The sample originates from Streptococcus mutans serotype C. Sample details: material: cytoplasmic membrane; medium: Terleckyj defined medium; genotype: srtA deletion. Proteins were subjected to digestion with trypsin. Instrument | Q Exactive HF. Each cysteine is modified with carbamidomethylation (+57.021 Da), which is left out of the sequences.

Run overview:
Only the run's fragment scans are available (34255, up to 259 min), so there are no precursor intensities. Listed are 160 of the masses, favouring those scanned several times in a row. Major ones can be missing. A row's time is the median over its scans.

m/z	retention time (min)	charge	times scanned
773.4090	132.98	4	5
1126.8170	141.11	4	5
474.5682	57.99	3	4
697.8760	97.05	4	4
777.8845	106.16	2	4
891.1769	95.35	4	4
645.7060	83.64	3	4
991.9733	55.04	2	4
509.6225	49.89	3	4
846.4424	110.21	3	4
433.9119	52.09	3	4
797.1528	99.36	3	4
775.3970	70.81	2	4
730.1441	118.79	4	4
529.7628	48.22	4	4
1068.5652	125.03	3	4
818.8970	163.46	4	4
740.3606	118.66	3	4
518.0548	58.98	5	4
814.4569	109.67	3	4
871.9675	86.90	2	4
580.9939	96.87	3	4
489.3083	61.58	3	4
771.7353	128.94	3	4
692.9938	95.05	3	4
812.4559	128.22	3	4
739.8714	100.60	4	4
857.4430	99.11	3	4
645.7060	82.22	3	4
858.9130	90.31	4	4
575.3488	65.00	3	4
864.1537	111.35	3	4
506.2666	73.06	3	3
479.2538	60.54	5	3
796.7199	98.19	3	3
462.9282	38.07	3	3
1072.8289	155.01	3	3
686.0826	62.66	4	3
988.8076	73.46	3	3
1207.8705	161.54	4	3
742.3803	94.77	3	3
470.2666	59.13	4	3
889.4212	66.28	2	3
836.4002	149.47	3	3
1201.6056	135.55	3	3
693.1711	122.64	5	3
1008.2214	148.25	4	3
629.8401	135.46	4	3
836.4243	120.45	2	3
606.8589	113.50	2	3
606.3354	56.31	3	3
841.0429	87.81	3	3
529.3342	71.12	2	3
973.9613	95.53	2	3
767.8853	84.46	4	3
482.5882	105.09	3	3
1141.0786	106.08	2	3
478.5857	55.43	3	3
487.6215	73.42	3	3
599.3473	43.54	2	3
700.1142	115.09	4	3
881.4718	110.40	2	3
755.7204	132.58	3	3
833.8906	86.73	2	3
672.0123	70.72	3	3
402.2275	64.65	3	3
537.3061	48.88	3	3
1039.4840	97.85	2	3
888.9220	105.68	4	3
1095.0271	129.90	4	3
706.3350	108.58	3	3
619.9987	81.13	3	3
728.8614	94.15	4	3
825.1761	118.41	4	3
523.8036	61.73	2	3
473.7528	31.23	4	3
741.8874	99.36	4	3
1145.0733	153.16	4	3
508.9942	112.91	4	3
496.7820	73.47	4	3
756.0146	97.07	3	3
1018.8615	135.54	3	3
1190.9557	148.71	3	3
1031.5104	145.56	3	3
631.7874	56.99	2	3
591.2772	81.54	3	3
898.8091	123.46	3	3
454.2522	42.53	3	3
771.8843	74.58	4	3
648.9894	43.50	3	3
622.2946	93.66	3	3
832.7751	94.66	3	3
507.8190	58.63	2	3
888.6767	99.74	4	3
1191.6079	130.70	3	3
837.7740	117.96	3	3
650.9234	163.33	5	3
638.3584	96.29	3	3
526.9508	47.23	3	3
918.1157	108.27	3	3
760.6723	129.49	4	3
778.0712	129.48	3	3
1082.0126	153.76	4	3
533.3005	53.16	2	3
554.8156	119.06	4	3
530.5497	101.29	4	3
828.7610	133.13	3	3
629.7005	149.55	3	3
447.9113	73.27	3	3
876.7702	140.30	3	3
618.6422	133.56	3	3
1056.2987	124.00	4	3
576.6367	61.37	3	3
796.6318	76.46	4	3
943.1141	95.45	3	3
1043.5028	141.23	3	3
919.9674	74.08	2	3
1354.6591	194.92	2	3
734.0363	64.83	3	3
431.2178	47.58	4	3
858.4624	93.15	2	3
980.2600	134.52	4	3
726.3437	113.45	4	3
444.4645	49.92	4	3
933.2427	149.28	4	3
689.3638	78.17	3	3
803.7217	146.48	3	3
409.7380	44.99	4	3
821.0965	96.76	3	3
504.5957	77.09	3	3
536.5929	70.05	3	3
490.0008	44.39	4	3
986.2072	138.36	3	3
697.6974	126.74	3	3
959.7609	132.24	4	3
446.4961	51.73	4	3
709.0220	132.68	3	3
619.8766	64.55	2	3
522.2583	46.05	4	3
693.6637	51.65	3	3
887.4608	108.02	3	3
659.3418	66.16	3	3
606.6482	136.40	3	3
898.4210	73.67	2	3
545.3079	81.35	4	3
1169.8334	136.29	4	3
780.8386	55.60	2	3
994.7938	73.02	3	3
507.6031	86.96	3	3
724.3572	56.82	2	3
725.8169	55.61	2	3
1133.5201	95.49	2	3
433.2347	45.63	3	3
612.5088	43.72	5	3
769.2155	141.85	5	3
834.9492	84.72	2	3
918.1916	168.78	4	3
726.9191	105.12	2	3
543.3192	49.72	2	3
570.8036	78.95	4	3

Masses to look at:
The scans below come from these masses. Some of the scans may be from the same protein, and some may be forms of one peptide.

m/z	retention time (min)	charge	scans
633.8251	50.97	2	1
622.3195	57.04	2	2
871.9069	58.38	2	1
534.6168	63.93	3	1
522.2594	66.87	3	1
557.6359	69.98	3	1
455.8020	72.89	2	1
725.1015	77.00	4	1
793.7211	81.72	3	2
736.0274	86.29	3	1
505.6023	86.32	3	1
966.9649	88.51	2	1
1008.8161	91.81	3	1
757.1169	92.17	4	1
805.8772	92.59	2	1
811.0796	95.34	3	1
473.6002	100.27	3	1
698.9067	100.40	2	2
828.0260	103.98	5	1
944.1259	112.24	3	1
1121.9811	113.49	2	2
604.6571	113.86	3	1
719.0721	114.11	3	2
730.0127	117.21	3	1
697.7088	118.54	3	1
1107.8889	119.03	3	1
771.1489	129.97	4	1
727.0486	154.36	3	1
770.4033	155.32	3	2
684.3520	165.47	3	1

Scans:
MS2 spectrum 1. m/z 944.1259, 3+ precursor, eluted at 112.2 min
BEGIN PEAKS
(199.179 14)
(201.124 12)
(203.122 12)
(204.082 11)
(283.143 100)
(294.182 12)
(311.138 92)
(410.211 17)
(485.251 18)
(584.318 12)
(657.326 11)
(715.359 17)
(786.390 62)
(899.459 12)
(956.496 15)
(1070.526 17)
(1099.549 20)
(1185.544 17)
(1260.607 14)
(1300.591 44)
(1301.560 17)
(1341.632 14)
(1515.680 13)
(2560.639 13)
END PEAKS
Assignments:
a2: 283.14
b2: 311.14
b3: 410.21
y3: 485.25
y4: 584.32
y5: 715.36
y6: 786.39
y8: 956.50
y9: 1070.53
y22^2: 1260.61
y11: 1300.59
Hits: {"YFVLNDIHQGETIDDNGLAMVFYR": "90%"}
From: a variant or close relative of ATP-dependent helicase/deoxyribonuclease subunit B (rexB, Q8DT75)

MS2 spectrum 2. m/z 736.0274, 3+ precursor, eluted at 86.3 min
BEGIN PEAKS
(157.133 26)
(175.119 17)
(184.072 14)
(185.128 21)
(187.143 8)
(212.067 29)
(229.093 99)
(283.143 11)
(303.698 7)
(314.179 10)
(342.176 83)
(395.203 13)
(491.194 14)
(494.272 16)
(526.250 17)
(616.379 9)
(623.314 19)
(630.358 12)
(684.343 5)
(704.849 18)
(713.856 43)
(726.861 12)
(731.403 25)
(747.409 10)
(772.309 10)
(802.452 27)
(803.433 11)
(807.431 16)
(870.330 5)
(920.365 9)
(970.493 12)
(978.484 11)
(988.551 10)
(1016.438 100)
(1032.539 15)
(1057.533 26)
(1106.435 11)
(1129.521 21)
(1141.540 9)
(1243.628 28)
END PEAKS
Assignments:
a2: 157.13
y1: 175.12
b2: 185.13
y3: 395.20
y4: 494.27
y5: 623.31
y7: 807.43
y8: 970.49
y9: 1057.53
y11: 1243.63
Hits: {"LADGDEAYKSVSYALEVGYR": "99%"}
From: Reductase (SMU_837, Q8DUR6)

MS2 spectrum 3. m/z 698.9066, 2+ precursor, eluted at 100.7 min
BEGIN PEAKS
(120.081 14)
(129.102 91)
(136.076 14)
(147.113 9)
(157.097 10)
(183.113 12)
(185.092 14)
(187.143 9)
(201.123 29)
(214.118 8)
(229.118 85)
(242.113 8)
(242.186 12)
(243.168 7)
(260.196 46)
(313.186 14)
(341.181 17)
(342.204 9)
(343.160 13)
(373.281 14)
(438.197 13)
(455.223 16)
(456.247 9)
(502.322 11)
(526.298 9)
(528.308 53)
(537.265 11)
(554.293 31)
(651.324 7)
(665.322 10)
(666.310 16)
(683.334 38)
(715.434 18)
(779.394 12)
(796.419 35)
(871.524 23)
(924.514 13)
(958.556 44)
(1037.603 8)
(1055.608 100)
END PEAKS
Assignments:
int. GV-28: 129.10
int. GV: 157.10
int. PS: 185.09
a2: 201.12
int. VN: 214.12
b2: 229.12
int. PSG: 242.11
y2-18: 242.19
y2-17: 243.17
y2: 260.20
int. VNV: 313.19
int. PSGV: 341.18
b3: 342.20
int. NVE: 343.16
y3: 373.28
int. PSGVN: 455.22
int. NVEI: 456.25
y4: 502.32
y10^2: 528.31
int. PSGVNV: 554.29
y6: 715.43
b8-17: 779.39
b8: 796.42
y8: 871.52
y9: 958.56
y10-18: 1037.60
y10: 1055.61
Hits: {"LDLPSGVNVEIKL": "99%"}
From: Small ribosomal subunit protein uS10 (rpsJ, P48853)

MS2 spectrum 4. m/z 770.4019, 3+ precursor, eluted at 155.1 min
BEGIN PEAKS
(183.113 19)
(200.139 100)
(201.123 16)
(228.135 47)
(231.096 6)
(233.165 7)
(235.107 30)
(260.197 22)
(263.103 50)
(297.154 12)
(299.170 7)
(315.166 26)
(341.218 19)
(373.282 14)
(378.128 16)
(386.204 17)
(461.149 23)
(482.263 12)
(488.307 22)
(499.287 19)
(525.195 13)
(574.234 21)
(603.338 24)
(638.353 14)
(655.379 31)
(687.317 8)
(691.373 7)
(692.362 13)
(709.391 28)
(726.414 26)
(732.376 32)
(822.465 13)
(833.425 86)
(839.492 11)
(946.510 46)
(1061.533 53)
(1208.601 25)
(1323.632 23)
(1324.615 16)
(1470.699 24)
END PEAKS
Assignments:
int. LS-18: 183.11
a2: 200.14
int. LS: 201.12
b2: 228.14
int. TE: 231.10
int. FD-28: 235.11
y2: 260.20
int. FD: 263.10
int. LSN-18: 297.15
int. NLA: 299.17
int. LSN: 315.17
b3: 341.22
y3: 373.28
int. DFD: 378.13
int. SNLA: 386.20
int. TEDD: 461.15
y4: 488.31
int. FDFD: 525.20
y5: 603.34
b6-17: 638.35
b6: 655.38
b7-17: 709.39
b7: 726.41
y6: 732.38
b8-17: 822.47
y7: 833.43
b8: 839.49
y8: 946.51
y9: 1061.53
y10: 1208.60
y11: 1323.63
y12: 1470.70
Hits: {"NILSNLAIFDFDLTEDDILK": "99%"}
From: Reductase (SMU_837, Q8DUR6)

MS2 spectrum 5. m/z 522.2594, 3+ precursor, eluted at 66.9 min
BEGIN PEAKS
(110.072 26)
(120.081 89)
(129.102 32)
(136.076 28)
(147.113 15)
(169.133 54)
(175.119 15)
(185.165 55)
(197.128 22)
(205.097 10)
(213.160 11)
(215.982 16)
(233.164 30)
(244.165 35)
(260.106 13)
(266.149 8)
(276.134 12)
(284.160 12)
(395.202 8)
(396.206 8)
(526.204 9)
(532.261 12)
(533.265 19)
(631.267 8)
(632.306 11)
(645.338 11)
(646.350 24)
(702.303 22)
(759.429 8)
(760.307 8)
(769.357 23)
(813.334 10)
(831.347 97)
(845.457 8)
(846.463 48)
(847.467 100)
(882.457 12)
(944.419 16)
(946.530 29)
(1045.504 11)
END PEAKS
Assignments:
immonium H: 110.07
immonium F: 120.08
y1-18: 129.10
immonium Y: 136.08
y1: 147.11
a2: 233.16
y2: 244.17
int. GAM: 260.11
int. FGA: 276.13
int. HMQE: 526.20
y5: 632.31
y6: 769.36
y7: 882.46
y8: 1045.50
Hits: {"IFGAMYLHMQEPK": "99%"}
From: ATP-dependent helicase/deoxyribonuclease subunit B (rexB, Q8DT75)

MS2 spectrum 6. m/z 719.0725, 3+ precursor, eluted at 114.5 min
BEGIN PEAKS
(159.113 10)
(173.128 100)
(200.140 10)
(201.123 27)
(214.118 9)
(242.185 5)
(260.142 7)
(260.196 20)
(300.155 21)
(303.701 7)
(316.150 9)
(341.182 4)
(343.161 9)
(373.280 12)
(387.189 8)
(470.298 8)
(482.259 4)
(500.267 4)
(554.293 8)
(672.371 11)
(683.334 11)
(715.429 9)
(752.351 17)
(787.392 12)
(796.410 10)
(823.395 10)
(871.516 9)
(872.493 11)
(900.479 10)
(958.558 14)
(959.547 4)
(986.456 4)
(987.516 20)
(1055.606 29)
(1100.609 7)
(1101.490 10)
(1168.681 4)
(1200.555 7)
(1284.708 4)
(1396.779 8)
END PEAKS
Relative to scan 3, this peptide measures about 758.40 Da heavier. Shared peaks include scan 3's y2, y3, y6, y8, y9 and y10. Moved by the same mass: scan 3's b2 to 987.52 (b9 here), b3 to 1100.61 (b10 here).
Assignments:
a2: 173.13
b2: 201.12
int. VN: 214.12
y2-18: 242.19
int. MK: 260.14
y2: 260.20
int. DAL: 300.16
b3: 316.15
int. PSGV: 341.18
int. NVE: 343.16
y3: 373.28
b4: 387.19
int. KLDL: 470.30
b5-18: 482.26
b5: 500.27
int. PSGVNV: 554.29
y6: 715.43
y8: 871.52
b8: 872.49
y9: 958.56
b9: 987.52
y10: 1055.61
b10: 1100.61
y11: 1168.68
b12: 1284.71
y13: 1396.78
Hits: {"TVDALMKLDLPSGVNVEIKL": "99%"}
From: Small ribosomal subunit protein uS10 (rpsJ, P48853)
Likely interfering peptide: SVDSSIQIQVDYAGSFGDAAK (3+), giving y8 752.35, y9 823.40, y10 986.46, y11 1101.49, y12 1200.56

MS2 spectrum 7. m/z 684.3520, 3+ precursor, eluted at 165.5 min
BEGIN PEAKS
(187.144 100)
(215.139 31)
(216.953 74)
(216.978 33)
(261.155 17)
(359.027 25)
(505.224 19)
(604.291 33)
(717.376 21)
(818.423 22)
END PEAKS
Assignments:
a2: 187.14
b2: 215.14
y2: 261.16
y4: 505.22
y5: 604.29
y6: 717.38
y7: 818.42
Hits: {"TIVQAIFEEAMTLVDENK": "90%"}
From: Single-stranded-DNA-specific exonuclease RecJ (recJ, A0AAX1K3K9)

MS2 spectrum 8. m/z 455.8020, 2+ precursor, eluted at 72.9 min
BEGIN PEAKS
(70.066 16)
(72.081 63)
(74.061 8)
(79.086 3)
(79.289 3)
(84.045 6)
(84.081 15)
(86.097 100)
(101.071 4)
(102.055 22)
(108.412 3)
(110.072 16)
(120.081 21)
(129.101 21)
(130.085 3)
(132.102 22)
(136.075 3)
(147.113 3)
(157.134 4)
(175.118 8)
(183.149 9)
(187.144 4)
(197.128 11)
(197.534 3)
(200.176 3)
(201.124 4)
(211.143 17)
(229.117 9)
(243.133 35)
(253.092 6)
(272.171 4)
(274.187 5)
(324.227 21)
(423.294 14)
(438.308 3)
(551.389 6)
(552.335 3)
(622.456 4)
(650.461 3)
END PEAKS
Assignments:
immonium P: 70.07
immonium V: 72.08
immonium K-17: 84.08
immonium L/I: 86.10
y1-18: 129.10
y1-17: 130.09
y1: 147.11
a2: 183.15
int. DI-28: 201.12
b2: 211.14
int. DI: 229.12
b5: 552.34
Hits: {"IPDILLVK": "90%"}
From: Single-stranded-DNA-specific exonuclease RecJ (recJ, A0AAX1K3K9)

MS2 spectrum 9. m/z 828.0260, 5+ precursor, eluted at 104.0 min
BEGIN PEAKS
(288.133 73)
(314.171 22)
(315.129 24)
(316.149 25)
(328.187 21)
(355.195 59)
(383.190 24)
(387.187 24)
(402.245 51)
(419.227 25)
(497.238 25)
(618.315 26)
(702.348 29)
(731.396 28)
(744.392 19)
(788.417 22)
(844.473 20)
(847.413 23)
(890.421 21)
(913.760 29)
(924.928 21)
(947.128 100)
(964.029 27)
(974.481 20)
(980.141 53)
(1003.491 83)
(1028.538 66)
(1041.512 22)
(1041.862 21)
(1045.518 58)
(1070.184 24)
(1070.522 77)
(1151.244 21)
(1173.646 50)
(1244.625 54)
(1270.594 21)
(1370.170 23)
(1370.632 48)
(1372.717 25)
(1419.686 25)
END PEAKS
Assignments: no assignments
Hits: none found

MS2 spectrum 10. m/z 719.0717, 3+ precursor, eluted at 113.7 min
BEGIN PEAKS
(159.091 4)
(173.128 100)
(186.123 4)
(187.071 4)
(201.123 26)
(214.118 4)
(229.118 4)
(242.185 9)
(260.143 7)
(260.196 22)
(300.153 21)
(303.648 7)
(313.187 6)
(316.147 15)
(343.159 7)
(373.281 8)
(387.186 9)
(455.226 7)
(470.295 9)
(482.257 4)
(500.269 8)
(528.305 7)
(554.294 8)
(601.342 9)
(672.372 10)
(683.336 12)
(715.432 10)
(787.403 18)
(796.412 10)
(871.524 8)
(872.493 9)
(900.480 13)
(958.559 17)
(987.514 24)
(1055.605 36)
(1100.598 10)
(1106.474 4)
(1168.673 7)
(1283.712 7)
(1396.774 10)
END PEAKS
Same precursor as scan 6. Shared peaks include scan 6's b9, b10, y2, y3, y6, y8, y9 and y10.
Assignments:
a2: 173.13
int. VN-28: 186.12
int. DA: 187.07
b2: 201.12
int. VN: 214.12
int. LD: 229.12
y2-18: 242.19
int. MK: 260.14
y2: 260.20
int. DAL: 300.15
int. VNV: 313.19
b3: 316.15
int. NVE: 343.16
y3: 373.28
b4: 387.19
int. PSGVN: 455.23
int. KLDL: 470.30
b5-18: 482.26
b5: 500.27
y10^2: 528.31
int. PSGVNV: 554.29
y6: 715.43
y8: 871.52
b8: 872.49
y9: 958.56
b9: 987.51
y10: 1055.61
b10: 1100.60
y12: 1283.71
Hits: {"TVDALMKLDLPSGVNVEIKL": "99%"}
From: Small ribosomal subunit protein uS10 (rpsJ, P48853)

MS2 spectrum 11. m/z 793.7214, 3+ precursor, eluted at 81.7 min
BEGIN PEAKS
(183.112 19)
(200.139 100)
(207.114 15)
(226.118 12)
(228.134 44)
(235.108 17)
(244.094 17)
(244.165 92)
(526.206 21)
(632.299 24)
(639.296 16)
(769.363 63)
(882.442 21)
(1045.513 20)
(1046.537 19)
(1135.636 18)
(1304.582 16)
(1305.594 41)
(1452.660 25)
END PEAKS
Relative to scan 5, the neutral mass is about 814.39 Da heavier. Shared peaks include scan 5's y2, y5, y6, y7 and y8.
Assignments:
a2: 200.14
b2: 228.13
int. NE: 244.09
y2: 244.17
int. HMQE: 526.21
y5: 632.30
y6: 769.36
y7: 882.44
y8: 1045.51
Hits: {"NLNETDKIFGAMYLHMQEPK": "90%"}
From: a variant or close relative of ATP-dependent helicase/deoxyribonuclease subunit B (rexB, Q8DT75)

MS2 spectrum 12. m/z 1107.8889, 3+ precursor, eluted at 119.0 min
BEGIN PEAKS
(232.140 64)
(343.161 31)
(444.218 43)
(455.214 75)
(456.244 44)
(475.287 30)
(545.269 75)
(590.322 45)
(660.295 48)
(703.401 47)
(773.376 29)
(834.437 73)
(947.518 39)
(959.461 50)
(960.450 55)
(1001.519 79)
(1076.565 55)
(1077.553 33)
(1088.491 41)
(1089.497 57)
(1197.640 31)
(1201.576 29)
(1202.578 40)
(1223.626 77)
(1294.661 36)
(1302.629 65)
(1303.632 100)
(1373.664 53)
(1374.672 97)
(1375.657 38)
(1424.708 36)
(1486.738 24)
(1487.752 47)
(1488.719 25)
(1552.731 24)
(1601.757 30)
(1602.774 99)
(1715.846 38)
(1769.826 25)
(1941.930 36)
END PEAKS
Assignments: no assignments
Hits: none found

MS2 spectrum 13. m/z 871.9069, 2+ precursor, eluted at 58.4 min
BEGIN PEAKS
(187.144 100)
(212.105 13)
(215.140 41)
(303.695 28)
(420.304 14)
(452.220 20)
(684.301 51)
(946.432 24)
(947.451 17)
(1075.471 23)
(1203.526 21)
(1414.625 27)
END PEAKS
Assignments:
a2: 187.14
b2: 215.14
y4: 452.22
y6: 684.30
y8: 946.43
y9: 1075.47
y10: 1203.53
y12: 1414.63
Hits: {"TLNPNQEYVTMSMSK": "99%"}
From: 3-dehydroquinate dehydratase (aroD, Q8DUW4)

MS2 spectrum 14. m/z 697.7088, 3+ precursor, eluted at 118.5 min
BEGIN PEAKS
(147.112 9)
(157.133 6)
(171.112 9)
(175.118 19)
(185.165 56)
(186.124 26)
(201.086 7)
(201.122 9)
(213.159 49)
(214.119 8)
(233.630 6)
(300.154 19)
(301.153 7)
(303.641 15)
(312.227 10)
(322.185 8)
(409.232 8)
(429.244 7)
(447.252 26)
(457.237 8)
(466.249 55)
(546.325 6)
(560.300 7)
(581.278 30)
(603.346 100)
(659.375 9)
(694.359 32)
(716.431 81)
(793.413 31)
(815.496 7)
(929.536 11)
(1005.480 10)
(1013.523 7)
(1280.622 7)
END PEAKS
Assignments: no assignments
Hits: not identified
Some peaks fit a peptide that may have been co-isolated: ALHDNFSIKEGLM[Oxidation]TTIHAYTGDQMVLDGPHR (5+), giving y1 175.12, b3 322.19, y3 409.23, y4 466.25, y5 581.28, y6 694.36

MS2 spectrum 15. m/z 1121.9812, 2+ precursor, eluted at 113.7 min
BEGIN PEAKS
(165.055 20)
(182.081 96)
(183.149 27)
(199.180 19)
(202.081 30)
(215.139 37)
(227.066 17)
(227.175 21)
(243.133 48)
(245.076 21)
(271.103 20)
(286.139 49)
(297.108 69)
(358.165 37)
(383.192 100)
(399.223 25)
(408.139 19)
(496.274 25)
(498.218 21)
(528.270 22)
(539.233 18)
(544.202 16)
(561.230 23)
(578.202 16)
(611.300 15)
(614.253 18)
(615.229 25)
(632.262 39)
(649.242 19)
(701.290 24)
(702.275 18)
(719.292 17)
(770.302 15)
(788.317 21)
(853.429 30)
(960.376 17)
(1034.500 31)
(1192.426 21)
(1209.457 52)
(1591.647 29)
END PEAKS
Assignments:
y1: 182.08
int. IL-28: 199.18
b2: 202.08
int. LE-28: 215.14
int. ED-18: 227.07
int. IL: 227.18
int. LE: 243.13
int. ED: 245.08
b3-18: 271.10
int. IGD: 286.14
y2: 297.11
int. DPIG: 383.19
int. IGDI: 399.22
y3-18: 408.14
int. PIGDI: 496.27
y4: 539.23
b6-17: 544.20
b6: 561.23
b7-18: 614.25
b7-17: 615.23
b7: 632.26
b8-18: 701.29
b8-17: 702.28
b8: 719.29
b9-18: 788.32
y9: 1034.50
b13-17: 1192.43
b13: 1209.46
b17: 1591.65
Hits: {"NSSSGQASSSSNDPIGDILEDY": "90%"}
From: PTS mannose/fructose/sorbose transporter subunit IIC (IGS65_009090, A0AAX1K234)

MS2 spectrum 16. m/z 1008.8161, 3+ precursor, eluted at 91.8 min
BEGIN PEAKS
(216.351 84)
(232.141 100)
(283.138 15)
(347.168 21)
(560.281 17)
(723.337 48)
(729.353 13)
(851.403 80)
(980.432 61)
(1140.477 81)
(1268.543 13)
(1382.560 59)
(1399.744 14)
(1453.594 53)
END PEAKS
Assignments:
y2: 232.14
int. PQG: 283.14
y3: 347.17
y5: 560.28
y6: 723.34
y8: 851.40
y9: 980.43
y10: 1140.48
y11: 1268.54
y12: 1382.56
b13: 1399.74
y13: 1453.59
Hits: {"LKPFPQGFLWGGATAANQCEGAYNVDGR": "90%"}
From: 6-phospho-beta-glucosidase (IGS65_002750, A0AAX1K4K0)

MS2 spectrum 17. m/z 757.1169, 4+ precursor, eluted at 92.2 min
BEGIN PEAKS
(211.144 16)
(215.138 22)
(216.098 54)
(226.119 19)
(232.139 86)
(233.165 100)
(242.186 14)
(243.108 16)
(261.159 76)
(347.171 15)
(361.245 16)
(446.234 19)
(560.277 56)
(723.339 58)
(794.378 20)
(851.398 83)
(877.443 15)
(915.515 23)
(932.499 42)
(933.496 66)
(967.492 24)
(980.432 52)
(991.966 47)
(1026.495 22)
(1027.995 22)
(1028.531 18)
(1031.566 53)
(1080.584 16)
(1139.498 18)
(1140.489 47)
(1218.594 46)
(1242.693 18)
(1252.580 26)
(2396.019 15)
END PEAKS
Assignments:
y2: 232.14
b2: 242.19
y3: 347.17
y4: 446.23
y5: 560.28
y6: 723.34
y7: 794.38
y8: 851.40
b8: 915.52
y9: 980.43
Hits: {"LKPFPQGFLWGGATAANQCEGAYNVDGR at M+1": "85%"}
From: 6-phospho-beta-glucosidase (IGS65_002750, A0AAX1K4K0)

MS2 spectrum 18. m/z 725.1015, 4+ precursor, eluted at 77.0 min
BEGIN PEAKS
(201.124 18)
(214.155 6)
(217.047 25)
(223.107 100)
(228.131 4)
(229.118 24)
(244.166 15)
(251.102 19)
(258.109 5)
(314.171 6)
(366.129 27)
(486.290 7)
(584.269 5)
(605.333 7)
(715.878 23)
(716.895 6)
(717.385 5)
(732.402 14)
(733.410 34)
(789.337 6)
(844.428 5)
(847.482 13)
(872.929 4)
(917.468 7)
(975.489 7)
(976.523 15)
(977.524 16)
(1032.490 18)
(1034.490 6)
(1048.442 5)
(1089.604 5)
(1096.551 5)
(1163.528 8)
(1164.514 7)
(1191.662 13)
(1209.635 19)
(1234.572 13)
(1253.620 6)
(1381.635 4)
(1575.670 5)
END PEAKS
Assignments:
int. DL-28: 201.12
a2: 223.11
int. DL: 229.12
y2: 244.17
b2: 251.10
b3: 366.13
y7: 844.43
y9: 1032.49
y10: 1163.53
y11: 1234.57
y12: 1381.64
Hits: {"SYDLVEPHSNKFVFAMGMTQSHFPK": "90%"}
From: a variant or close relative of ATP-dependent helicase/deoxyribonuclease subunit B (rexB, Q8DT75)

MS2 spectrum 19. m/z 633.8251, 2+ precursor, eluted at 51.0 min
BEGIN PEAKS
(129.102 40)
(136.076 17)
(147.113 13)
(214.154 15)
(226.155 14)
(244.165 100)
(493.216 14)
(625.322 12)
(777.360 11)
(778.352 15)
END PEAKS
Assignments:
y1-18: 129.10
y1: 147.11
b2: 226.16
Hits: {"KPDDGFFELAK": "60%"}
From: Single-stranded-DNA-specific exonuclease RecJ (recJ, A0AAX1K3K9), if the peptide is right

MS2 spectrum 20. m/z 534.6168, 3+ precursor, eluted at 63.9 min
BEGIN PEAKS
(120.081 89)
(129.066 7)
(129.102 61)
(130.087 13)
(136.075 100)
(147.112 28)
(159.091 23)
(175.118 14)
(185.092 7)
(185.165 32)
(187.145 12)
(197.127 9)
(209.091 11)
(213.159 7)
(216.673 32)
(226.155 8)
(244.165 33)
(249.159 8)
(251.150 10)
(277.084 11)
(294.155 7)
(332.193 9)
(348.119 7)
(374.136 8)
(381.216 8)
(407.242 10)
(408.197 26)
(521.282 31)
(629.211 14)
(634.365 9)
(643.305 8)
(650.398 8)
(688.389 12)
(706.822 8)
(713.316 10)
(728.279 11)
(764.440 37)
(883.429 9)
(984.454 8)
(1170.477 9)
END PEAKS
Assignments:
y1-18: 129.10
y1-17: 130.09
immonium Y: 136.08
y1: 147.11
y2-18: 226.16
y2: 244.17
b2: 277.08
int. GVH: 294.16
b3: 348.12
int. NGVH: 408.20
y6: 650.40
y7: 764.44
Hits: {"M[Oxidation]EAYTLINGVHIPK": "90%"}
From: Reductase (SMU_837, Q8DUR6)
Likely interfering peptide: MMNHDVFYLTGLDEHGQK (4+), giving y3 332.19, b5 629.21, y6 713.32, b6 728.28, y8 883.43

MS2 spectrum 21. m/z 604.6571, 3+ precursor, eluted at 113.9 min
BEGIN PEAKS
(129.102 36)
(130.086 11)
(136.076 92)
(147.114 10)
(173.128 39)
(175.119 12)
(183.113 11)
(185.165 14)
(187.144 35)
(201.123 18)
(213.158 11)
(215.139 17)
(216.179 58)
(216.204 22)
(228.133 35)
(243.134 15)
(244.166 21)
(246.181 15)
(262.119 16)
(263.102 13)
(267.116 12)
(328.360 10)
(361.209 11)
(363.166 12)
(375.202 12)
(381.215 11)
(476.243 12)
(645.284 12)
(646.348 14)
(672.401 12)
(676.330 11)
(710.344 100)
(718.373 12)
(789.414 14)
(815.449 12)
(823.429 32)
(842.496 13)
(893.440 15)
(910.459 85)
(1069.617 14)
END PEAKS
Assignments:
y1-18: 129.10
y1-17: 130.09
y1: 147.11
a2: 187.14
b2: 215.14
int. TNF: 363.17
int. NFL: 375.20
y3: 381.22
b4: 476.24
y6: 710.34
b6: 718.37
b7: 789.41
y7: 823.43
y8-17: 893.44
y8: 910.46
Hits: {"LTNFLEAISLTNNFSK": "99%"}
From: ATP-dependent helicase/deoxyribonuclease subunit B (rexB, Q8DT75)

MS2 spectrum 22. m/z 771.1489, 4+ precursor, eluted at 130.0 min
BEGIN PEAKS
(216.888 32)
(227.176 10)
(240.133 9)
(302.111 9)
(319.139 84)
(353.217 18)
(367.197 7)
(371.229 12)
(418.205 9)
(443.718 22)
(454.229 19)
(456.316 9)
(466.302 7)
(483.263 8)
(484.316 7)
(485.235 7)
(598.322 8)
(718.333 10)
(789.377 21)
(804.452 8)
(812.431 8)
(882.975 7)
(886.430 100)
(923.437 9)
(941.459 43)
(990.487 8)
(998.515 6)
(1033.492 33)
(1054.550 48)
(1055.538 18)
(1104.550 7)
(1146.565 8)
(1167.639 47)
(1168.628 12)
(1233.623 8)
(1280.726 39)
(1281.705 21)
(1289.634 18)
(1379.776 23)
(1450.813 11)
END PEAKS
Assignments:
b7^2: 443.72
b7: 886.43
b8: 1033.49
b10: 1233.62
Hits: {"NEQVWKTFTVILEQFHTIFGQEKMK": "60%"}
From: ATP-dependent helicase/deoxyribonuclease subunit B (rexB, Q8DT75), if the peptide is right
Likely interfering peptide: NGFVMGEGAAVLILESLEHAQK (3+), giving b3 319.14, b4 418.21, y7 812.43, y9 1054.55, b12 1146.57, y10 1167.64, y11 1280.73

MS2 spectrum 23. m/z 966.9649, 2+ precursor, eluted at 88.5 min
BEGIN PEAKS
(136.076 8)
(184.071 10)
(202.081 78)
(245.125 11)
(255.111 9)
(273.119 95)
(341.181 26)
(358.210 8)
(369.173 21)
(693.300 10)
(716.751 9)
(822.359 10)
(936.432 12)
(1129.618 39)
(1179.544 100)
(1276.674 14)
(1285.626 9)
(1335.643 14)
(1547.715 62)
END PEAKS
Assignments:
b2-18: 184.07
b2: 202.08
a3: 245.13
b3-18: 255.11
b3: 273.12
int. PFL: 358.21
b4-17: 369.17
y6: 693.30
y7: 822.36
y10: 1179.54
y12: 1335.64
y14: 1547.72
Hits: {"NSALPDGVPFLEDQTDSK": "90%"}
From: Single-stranded-DNA-specific exonuclease RecJ (recJ, A0AAX1K3K9)

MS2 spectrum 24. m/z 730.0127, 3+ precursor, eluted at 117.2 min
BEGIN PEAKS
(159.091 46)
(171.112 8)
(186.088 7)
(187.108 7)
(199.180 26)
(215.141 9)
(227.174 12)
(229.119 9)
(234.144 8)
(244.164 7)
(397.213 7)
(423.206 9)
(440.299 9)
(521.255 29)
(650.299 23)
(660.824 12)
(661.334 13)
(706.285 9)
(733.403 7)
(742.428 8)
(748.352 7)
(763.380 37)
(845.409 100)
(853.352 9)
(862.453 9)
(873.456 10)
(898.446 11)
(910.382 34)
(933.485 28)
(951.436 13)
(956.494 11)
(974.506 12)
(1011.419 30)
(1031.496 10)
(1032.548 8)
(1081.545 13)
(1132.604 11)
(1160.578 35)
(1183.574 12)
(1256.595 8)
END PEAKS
Assignments:
b2: 229.12
y6: 706.29
y7: 853.35
y8: 910.38
b9: 951.44
y9: 1011.42
b11-17: 1160.58
Hits: {"LDDPNPAVELLTGFDDEEAK": "90%"}
From: Single-stranded-DNA-specific exonuclease RecJ (recJ, A0AAX1K3K9)
Likely interfering peptide: IIGIDLGTTNSAVAVLEGTESK (3+), giving b2 227.17, y2 234.14, y5 521.26, y6 650.30, y7 763.38, y8 862.45, y9 933.49, y10 1032.55

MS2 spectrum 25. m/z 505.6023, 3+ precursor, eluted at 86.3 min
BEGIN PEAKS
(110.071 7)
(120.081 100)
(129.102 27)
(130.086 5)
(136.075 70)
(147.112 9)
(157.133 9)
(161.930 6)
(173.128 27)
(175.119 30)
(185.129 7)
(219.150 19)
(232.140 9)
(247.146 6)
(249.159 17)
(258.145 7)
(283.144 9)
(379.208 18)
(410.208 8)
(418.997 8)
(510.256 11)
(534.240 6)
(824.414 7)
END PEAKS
Assignments:
immonium F: 120.08
y1-18: 129.10
y1-17: 130.09
immonium Y: 136.08
y1: 147.11
int. IA-28: 157.13
int. IA: 185.13
a2: 219.15
b2: 247.15
y2-18: 258.15
b3: 410.21
y4: 510.26
y7: 824.41
Hits: {"VFYIAPNSLSFEK": "90%"}
From: ATP-dependent helicase/deoxyribonuclease subunit B (rexB, Q8DT75)

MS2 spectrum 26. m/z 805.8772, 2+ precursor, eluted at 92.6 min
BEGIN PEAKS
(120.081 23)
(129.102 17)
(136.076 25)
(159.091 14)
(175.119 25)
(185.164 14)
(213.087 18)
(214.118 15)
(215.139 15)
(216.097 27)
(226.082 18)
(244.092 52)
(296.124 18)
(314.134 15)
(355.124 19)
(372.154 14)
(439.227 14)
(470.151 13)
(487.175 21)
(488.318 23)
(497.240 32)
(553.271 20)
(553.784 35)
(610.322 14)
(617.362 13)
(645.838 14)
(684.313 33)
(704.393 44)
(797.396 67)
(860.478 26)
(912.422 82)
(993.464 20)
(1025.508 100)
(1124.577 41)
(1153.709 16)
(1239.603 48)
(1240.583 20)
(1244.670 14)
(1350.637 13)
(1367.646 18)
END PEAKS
Assignments:
immonium Y: 136.08
y1: 175.12
a2: 216.10
b2-18: 226.08
b2: 244.09
b3-17: 355.12
b3: 372.15
y3: 439.23
b4-17: 470.15
b4: 487.18
y4: 553.27
y9-18^2: 553.78
y5: 684.31
y6: 797.40
y7: 912.42
y8: 1025.51
y9: 1124.58
y10: 1239.60
y11-17: 1350.64
y11: 1367.65
Hits: {"NEQDVLDLMNYTR": "99%"}
From: 3-dehydroquinate dehydratase (aroD, Q8DUW4)

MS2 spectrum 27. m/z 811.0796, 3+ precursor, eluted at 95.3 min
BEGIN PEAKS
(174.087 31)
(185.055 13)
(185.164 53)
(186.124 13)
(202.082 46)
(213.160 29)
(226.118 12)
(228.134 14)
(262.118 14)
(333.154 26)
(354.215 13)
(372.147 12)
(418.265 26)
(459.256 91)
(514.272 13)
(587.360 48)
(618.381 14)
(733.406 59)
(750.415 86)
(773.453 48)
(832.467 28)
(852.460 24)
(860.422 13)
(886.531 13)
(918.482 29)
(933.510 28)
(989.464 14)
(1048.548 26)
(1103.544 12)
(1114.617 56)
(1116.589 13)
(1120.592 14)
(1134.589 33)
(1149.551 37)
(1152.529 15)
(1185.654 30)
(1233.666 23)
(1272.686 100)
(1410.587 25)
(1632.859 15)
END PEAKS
Assignments: no assignments
Hits: none found

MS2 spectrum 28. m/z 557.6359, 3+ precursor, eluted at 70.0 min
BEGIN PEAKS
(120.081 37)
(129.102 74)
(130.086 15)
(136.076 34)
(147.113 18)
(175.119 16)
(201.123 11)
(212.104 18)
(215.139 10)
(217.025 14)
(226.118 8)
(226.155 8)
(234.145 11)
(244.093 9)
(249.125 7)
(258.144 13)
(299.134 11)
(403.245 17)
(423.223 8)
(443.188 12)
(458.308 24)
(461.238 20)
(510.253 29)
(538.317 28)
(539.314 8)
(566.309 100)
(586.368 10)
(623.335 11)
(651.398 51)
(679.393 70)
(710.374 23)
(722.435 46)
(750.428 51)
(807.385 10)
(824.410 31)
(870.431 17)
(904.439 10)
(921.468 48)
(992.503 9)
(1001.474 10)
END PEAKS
Compared with scan 25, this peptide measures about 156.10 Da heavier. Shared peaks include that scan's y1, y4 and y7. Shifted by that mass: that scan's b2 to 403.25 (b3 here), b3 to 566.31 (b4 here).
Assignments:
b2-17^2: 120.08
y1-18: 129.10
y1-17: 130.09
immonium Y: 136.08
y1: 147.11
int. SL: 201.12
int. PN: 212.10
y2-18: 258.14
int. PNS: 299.13
b3: 403.25
y3: 423.22
y8^2: 461.24
y4: 510.25
a4: 538.32
b4: 566.31
y5: 623.34
a5: 651.40
b5: 679.39
y6: 710.37
a6: 722.44
b6: 750.43
y7-17: 807.39
y7: 824.41
y8-17: 904.44
y8: 921.47
y9: 992.50
Hits: {"RVFYIAPNSLSFEK": "99%"}
From: ATP-dependent helicase/deoxyribonuclease subunit B (rexB, Q8DT75)

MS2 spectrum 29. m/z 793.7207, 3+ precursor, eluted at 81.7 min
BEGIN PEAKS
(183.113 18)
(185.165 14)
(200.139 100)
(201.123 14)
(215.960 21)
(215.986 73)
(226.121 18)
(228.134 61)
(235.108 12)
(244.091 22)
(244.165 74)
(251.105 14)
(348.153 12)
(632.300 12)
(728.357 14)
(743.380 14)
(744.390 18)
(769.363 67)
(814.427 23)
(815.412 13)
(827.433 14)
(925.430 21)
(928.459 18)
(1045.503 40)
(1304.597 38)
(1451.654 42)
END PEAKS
Same precursor as scan 11 and at about the same time. The peaks in common include scan 11's b2, y2, y5, y6 and y8.
Assignments:
a2: 200.14
b2: 228.13
int. NE: 244.09
y2: 244.17
y5: 632.30
y6: 769.36
b8: 928.46
y8: 1045.50
y11: 1304.60
y12: 1451.65
Hits: {"NLNETDKIFGAMYLHMQEPK": "90%"}
From: a variant or close relative of ATP-dependent helicase/deoxyribonuclease subunit B (rexB, Q8DT75)

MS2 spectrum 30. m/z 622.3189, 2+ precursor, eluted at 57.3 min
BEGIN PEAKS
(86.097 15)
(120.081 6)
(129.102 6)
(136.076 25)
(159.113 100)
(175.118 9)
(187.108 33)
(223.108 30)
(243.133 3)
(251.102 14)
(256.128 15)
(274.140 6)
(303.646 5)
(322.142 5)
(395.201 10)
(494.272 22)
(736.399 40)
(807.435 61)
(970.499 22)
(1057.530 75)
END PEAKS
Relative to scan 2, the neutral mass is about 962.44 Da lighter. Recurring here: scan 2's y1, y3, y4, y7, y8 and y9.
Assignments:
immonium L/I: 86.10
immonium Y: 136.08
a2: 159.11
y1: 175.12
b2: 187.11
int. SY-28: 223.11
int. LE: 243.13
int. SY: 251.10
b3-18: 256.13
b3: 274.14
y5-17^2: 303.65
int. SYA: 322.14
y3: 395.20
y4: 494.27
y6: 736.40
y7: 807.44
y8: 970.50
y9: 1057.53
Hits: {"SVSYALEVGYR": "99%"}
From: Reductase (SMU_837, Q8DUR6)

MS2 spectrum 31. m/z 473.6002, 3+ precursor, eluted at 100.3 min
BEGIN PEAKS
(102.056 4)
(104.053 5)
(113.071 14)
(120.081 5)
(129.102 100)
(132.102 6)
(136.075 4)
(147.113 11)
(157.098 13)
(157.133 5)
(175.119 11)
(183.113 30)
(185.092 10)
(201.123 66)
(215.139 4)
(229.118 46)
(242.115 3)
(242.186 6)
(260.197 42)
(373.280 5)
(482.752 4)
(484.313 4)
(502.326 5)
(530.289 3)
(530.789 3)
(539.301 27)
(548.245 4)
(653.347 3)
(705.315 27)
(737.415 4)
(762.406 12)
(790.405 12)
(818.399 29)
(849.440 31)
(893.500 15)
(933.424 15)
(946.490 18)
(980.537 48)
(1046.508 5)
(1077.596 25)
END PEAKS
Assignments: no assignments
Hits: none found

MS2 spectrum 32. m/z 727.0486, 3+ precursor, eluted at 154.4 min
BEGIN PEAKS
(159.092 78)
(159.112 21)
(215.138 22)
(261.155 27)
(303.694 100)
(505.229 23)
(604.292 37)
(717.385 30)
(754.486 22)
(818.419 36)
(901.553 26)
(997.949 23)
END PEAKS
Against scan 7, this peptide measures about 128.09 Da heavier. Recurring here: that scan's y2, y4, y5, y6 and y7.
Assignments:
int. TI: 215.14
y2: 261.16
y4: 505.23
y5: 604.29
y6: 717.39
b7: 754.49
y7: 818.42
b8: 901.55
Hits: {"KTIVQAIFEEAMTLVDENK": "90%"}
From: Single-stranded-DNA-specific exonuclease RecJ (recJ, A0AAX1K3K9)

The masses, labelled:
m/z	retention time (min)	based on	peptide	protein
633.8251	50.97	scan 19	KPDDGFFELAK (uncertain)	recJ, if the peptide is right
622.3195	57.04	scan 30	SVSYALEVGYR	Reductase (Q8DUR6)
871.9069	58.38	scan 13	TLNPNQEYVTMSMSK	aroD
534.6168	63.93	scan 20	M[Oxidation]EAYTLINGVHIPK	Reductase (Q8DUR6)
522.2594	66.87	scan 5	IFGAMYLHMQEPK	rexB
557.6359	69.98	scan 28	RVFYIAPNSLSFEK	rexB
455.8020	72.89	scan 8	IPDILLVK	recJ
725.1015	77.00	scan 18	SYDLVEPHSNKFVFAMGMTQSHFPK	a variant or close relative of rexB
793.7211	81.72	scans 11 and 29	NLNETDKIFGAMYLHMQEPK	a variant or close relative of rexB
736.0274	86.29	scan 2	LADGDEAYKSVSYALEVGYR	Reductase (Q8DUR6)
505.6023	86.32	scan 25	VFYIAPNSLSFEK	rexB
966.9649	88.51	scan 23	NSALPDGVPFLEDQTDSK	recJ
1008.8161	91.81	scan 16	LKPFPQGFLWGGATAANQCEGAYNVDGR	6-phospho-beta-glucosidase (A0AAX1K4K0)
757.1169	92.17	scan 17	LKPFPQGFLWGGATAANQCEGAYNVDGR at M+1	6-phospho-beta-glucosidase (A0AAX1K4K0)
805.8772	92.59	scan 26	NEQDVLDLMNYTR	aroD
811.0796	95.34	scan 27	unknown	-
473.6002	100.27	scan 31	unknown	-
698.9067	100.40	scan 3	LDLPSGVNVEIKL	rpsJ
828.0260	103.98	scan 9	unknown	-
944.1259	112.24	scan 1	YFVLNDIHQGETIDDNGLAMVFYR	a variant or close relative of rexB
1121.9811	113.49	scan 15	NSSSGQASSSSNDPIGDILEDY	PTS mannose/fructose/sorbose transporter subunit IIC (A0AAX1K234)
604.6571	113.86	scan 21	LTNFLEAISLTNNFSK	rexB
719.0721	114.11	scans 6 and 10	TVDALMKLDLPSGVNVEIKL	rpsJ
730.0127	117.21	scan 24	LDDPNPAVELLTGFDDEEAK	recJ
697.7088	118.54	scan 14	unknown	-
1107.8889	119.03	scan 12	unknown	-
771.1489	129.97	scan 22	NEQVWKTFTVILEQFHTIFGQEKMK (uncertain)	rexB, if the peptide is right
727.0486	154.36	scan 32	KTIVQAIFEEAMTLVDENK	recJ
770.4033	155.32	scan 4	NILSNLAIFDFDLTEDDILK	Reductase (Q8DUR6)
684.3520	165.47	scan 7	TIVQAIFEEAMTLVDENK	recJ

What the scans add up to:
- Scans 1, 5, 11, 18, 21, 25, 28 and 29: 7 peptides of ATP-dependent helicase/deoxyribonuclease subunit B (rexB, Q8DT75) or of its close relatives. Scan 22 may belong here too.
- Scans 2, 4, 20 and 30: 4 peptides of Reductase (SMU_837, Q8DUR6). These scans cover residues 1-14, 22-41 and 243-262 of its 280 residues.
- Scans 3, 6 and 10: 2 peptides of Small ribosomal subunit protein uS10 (rpsJ, P48853). These scans cover residues 83-102 of its 102 residues.
- Scans 7, 8, 23, 24 and 32: 5 peptides of Single-stranded-DNA-specific exonuclease RecJ (recJ, A0AAX1K3K9). These scans cover residues 291-310, 324-342, 571-588 and 663-670 of its 734 residues. Scan 19 may belong here too.
- Scans 13 and 26: 2 peptides of 3-dehydroquinate dehydratase (aroD, Q8DUW4). These scans cover residues 150-162 and 166-180 of its 225 residues.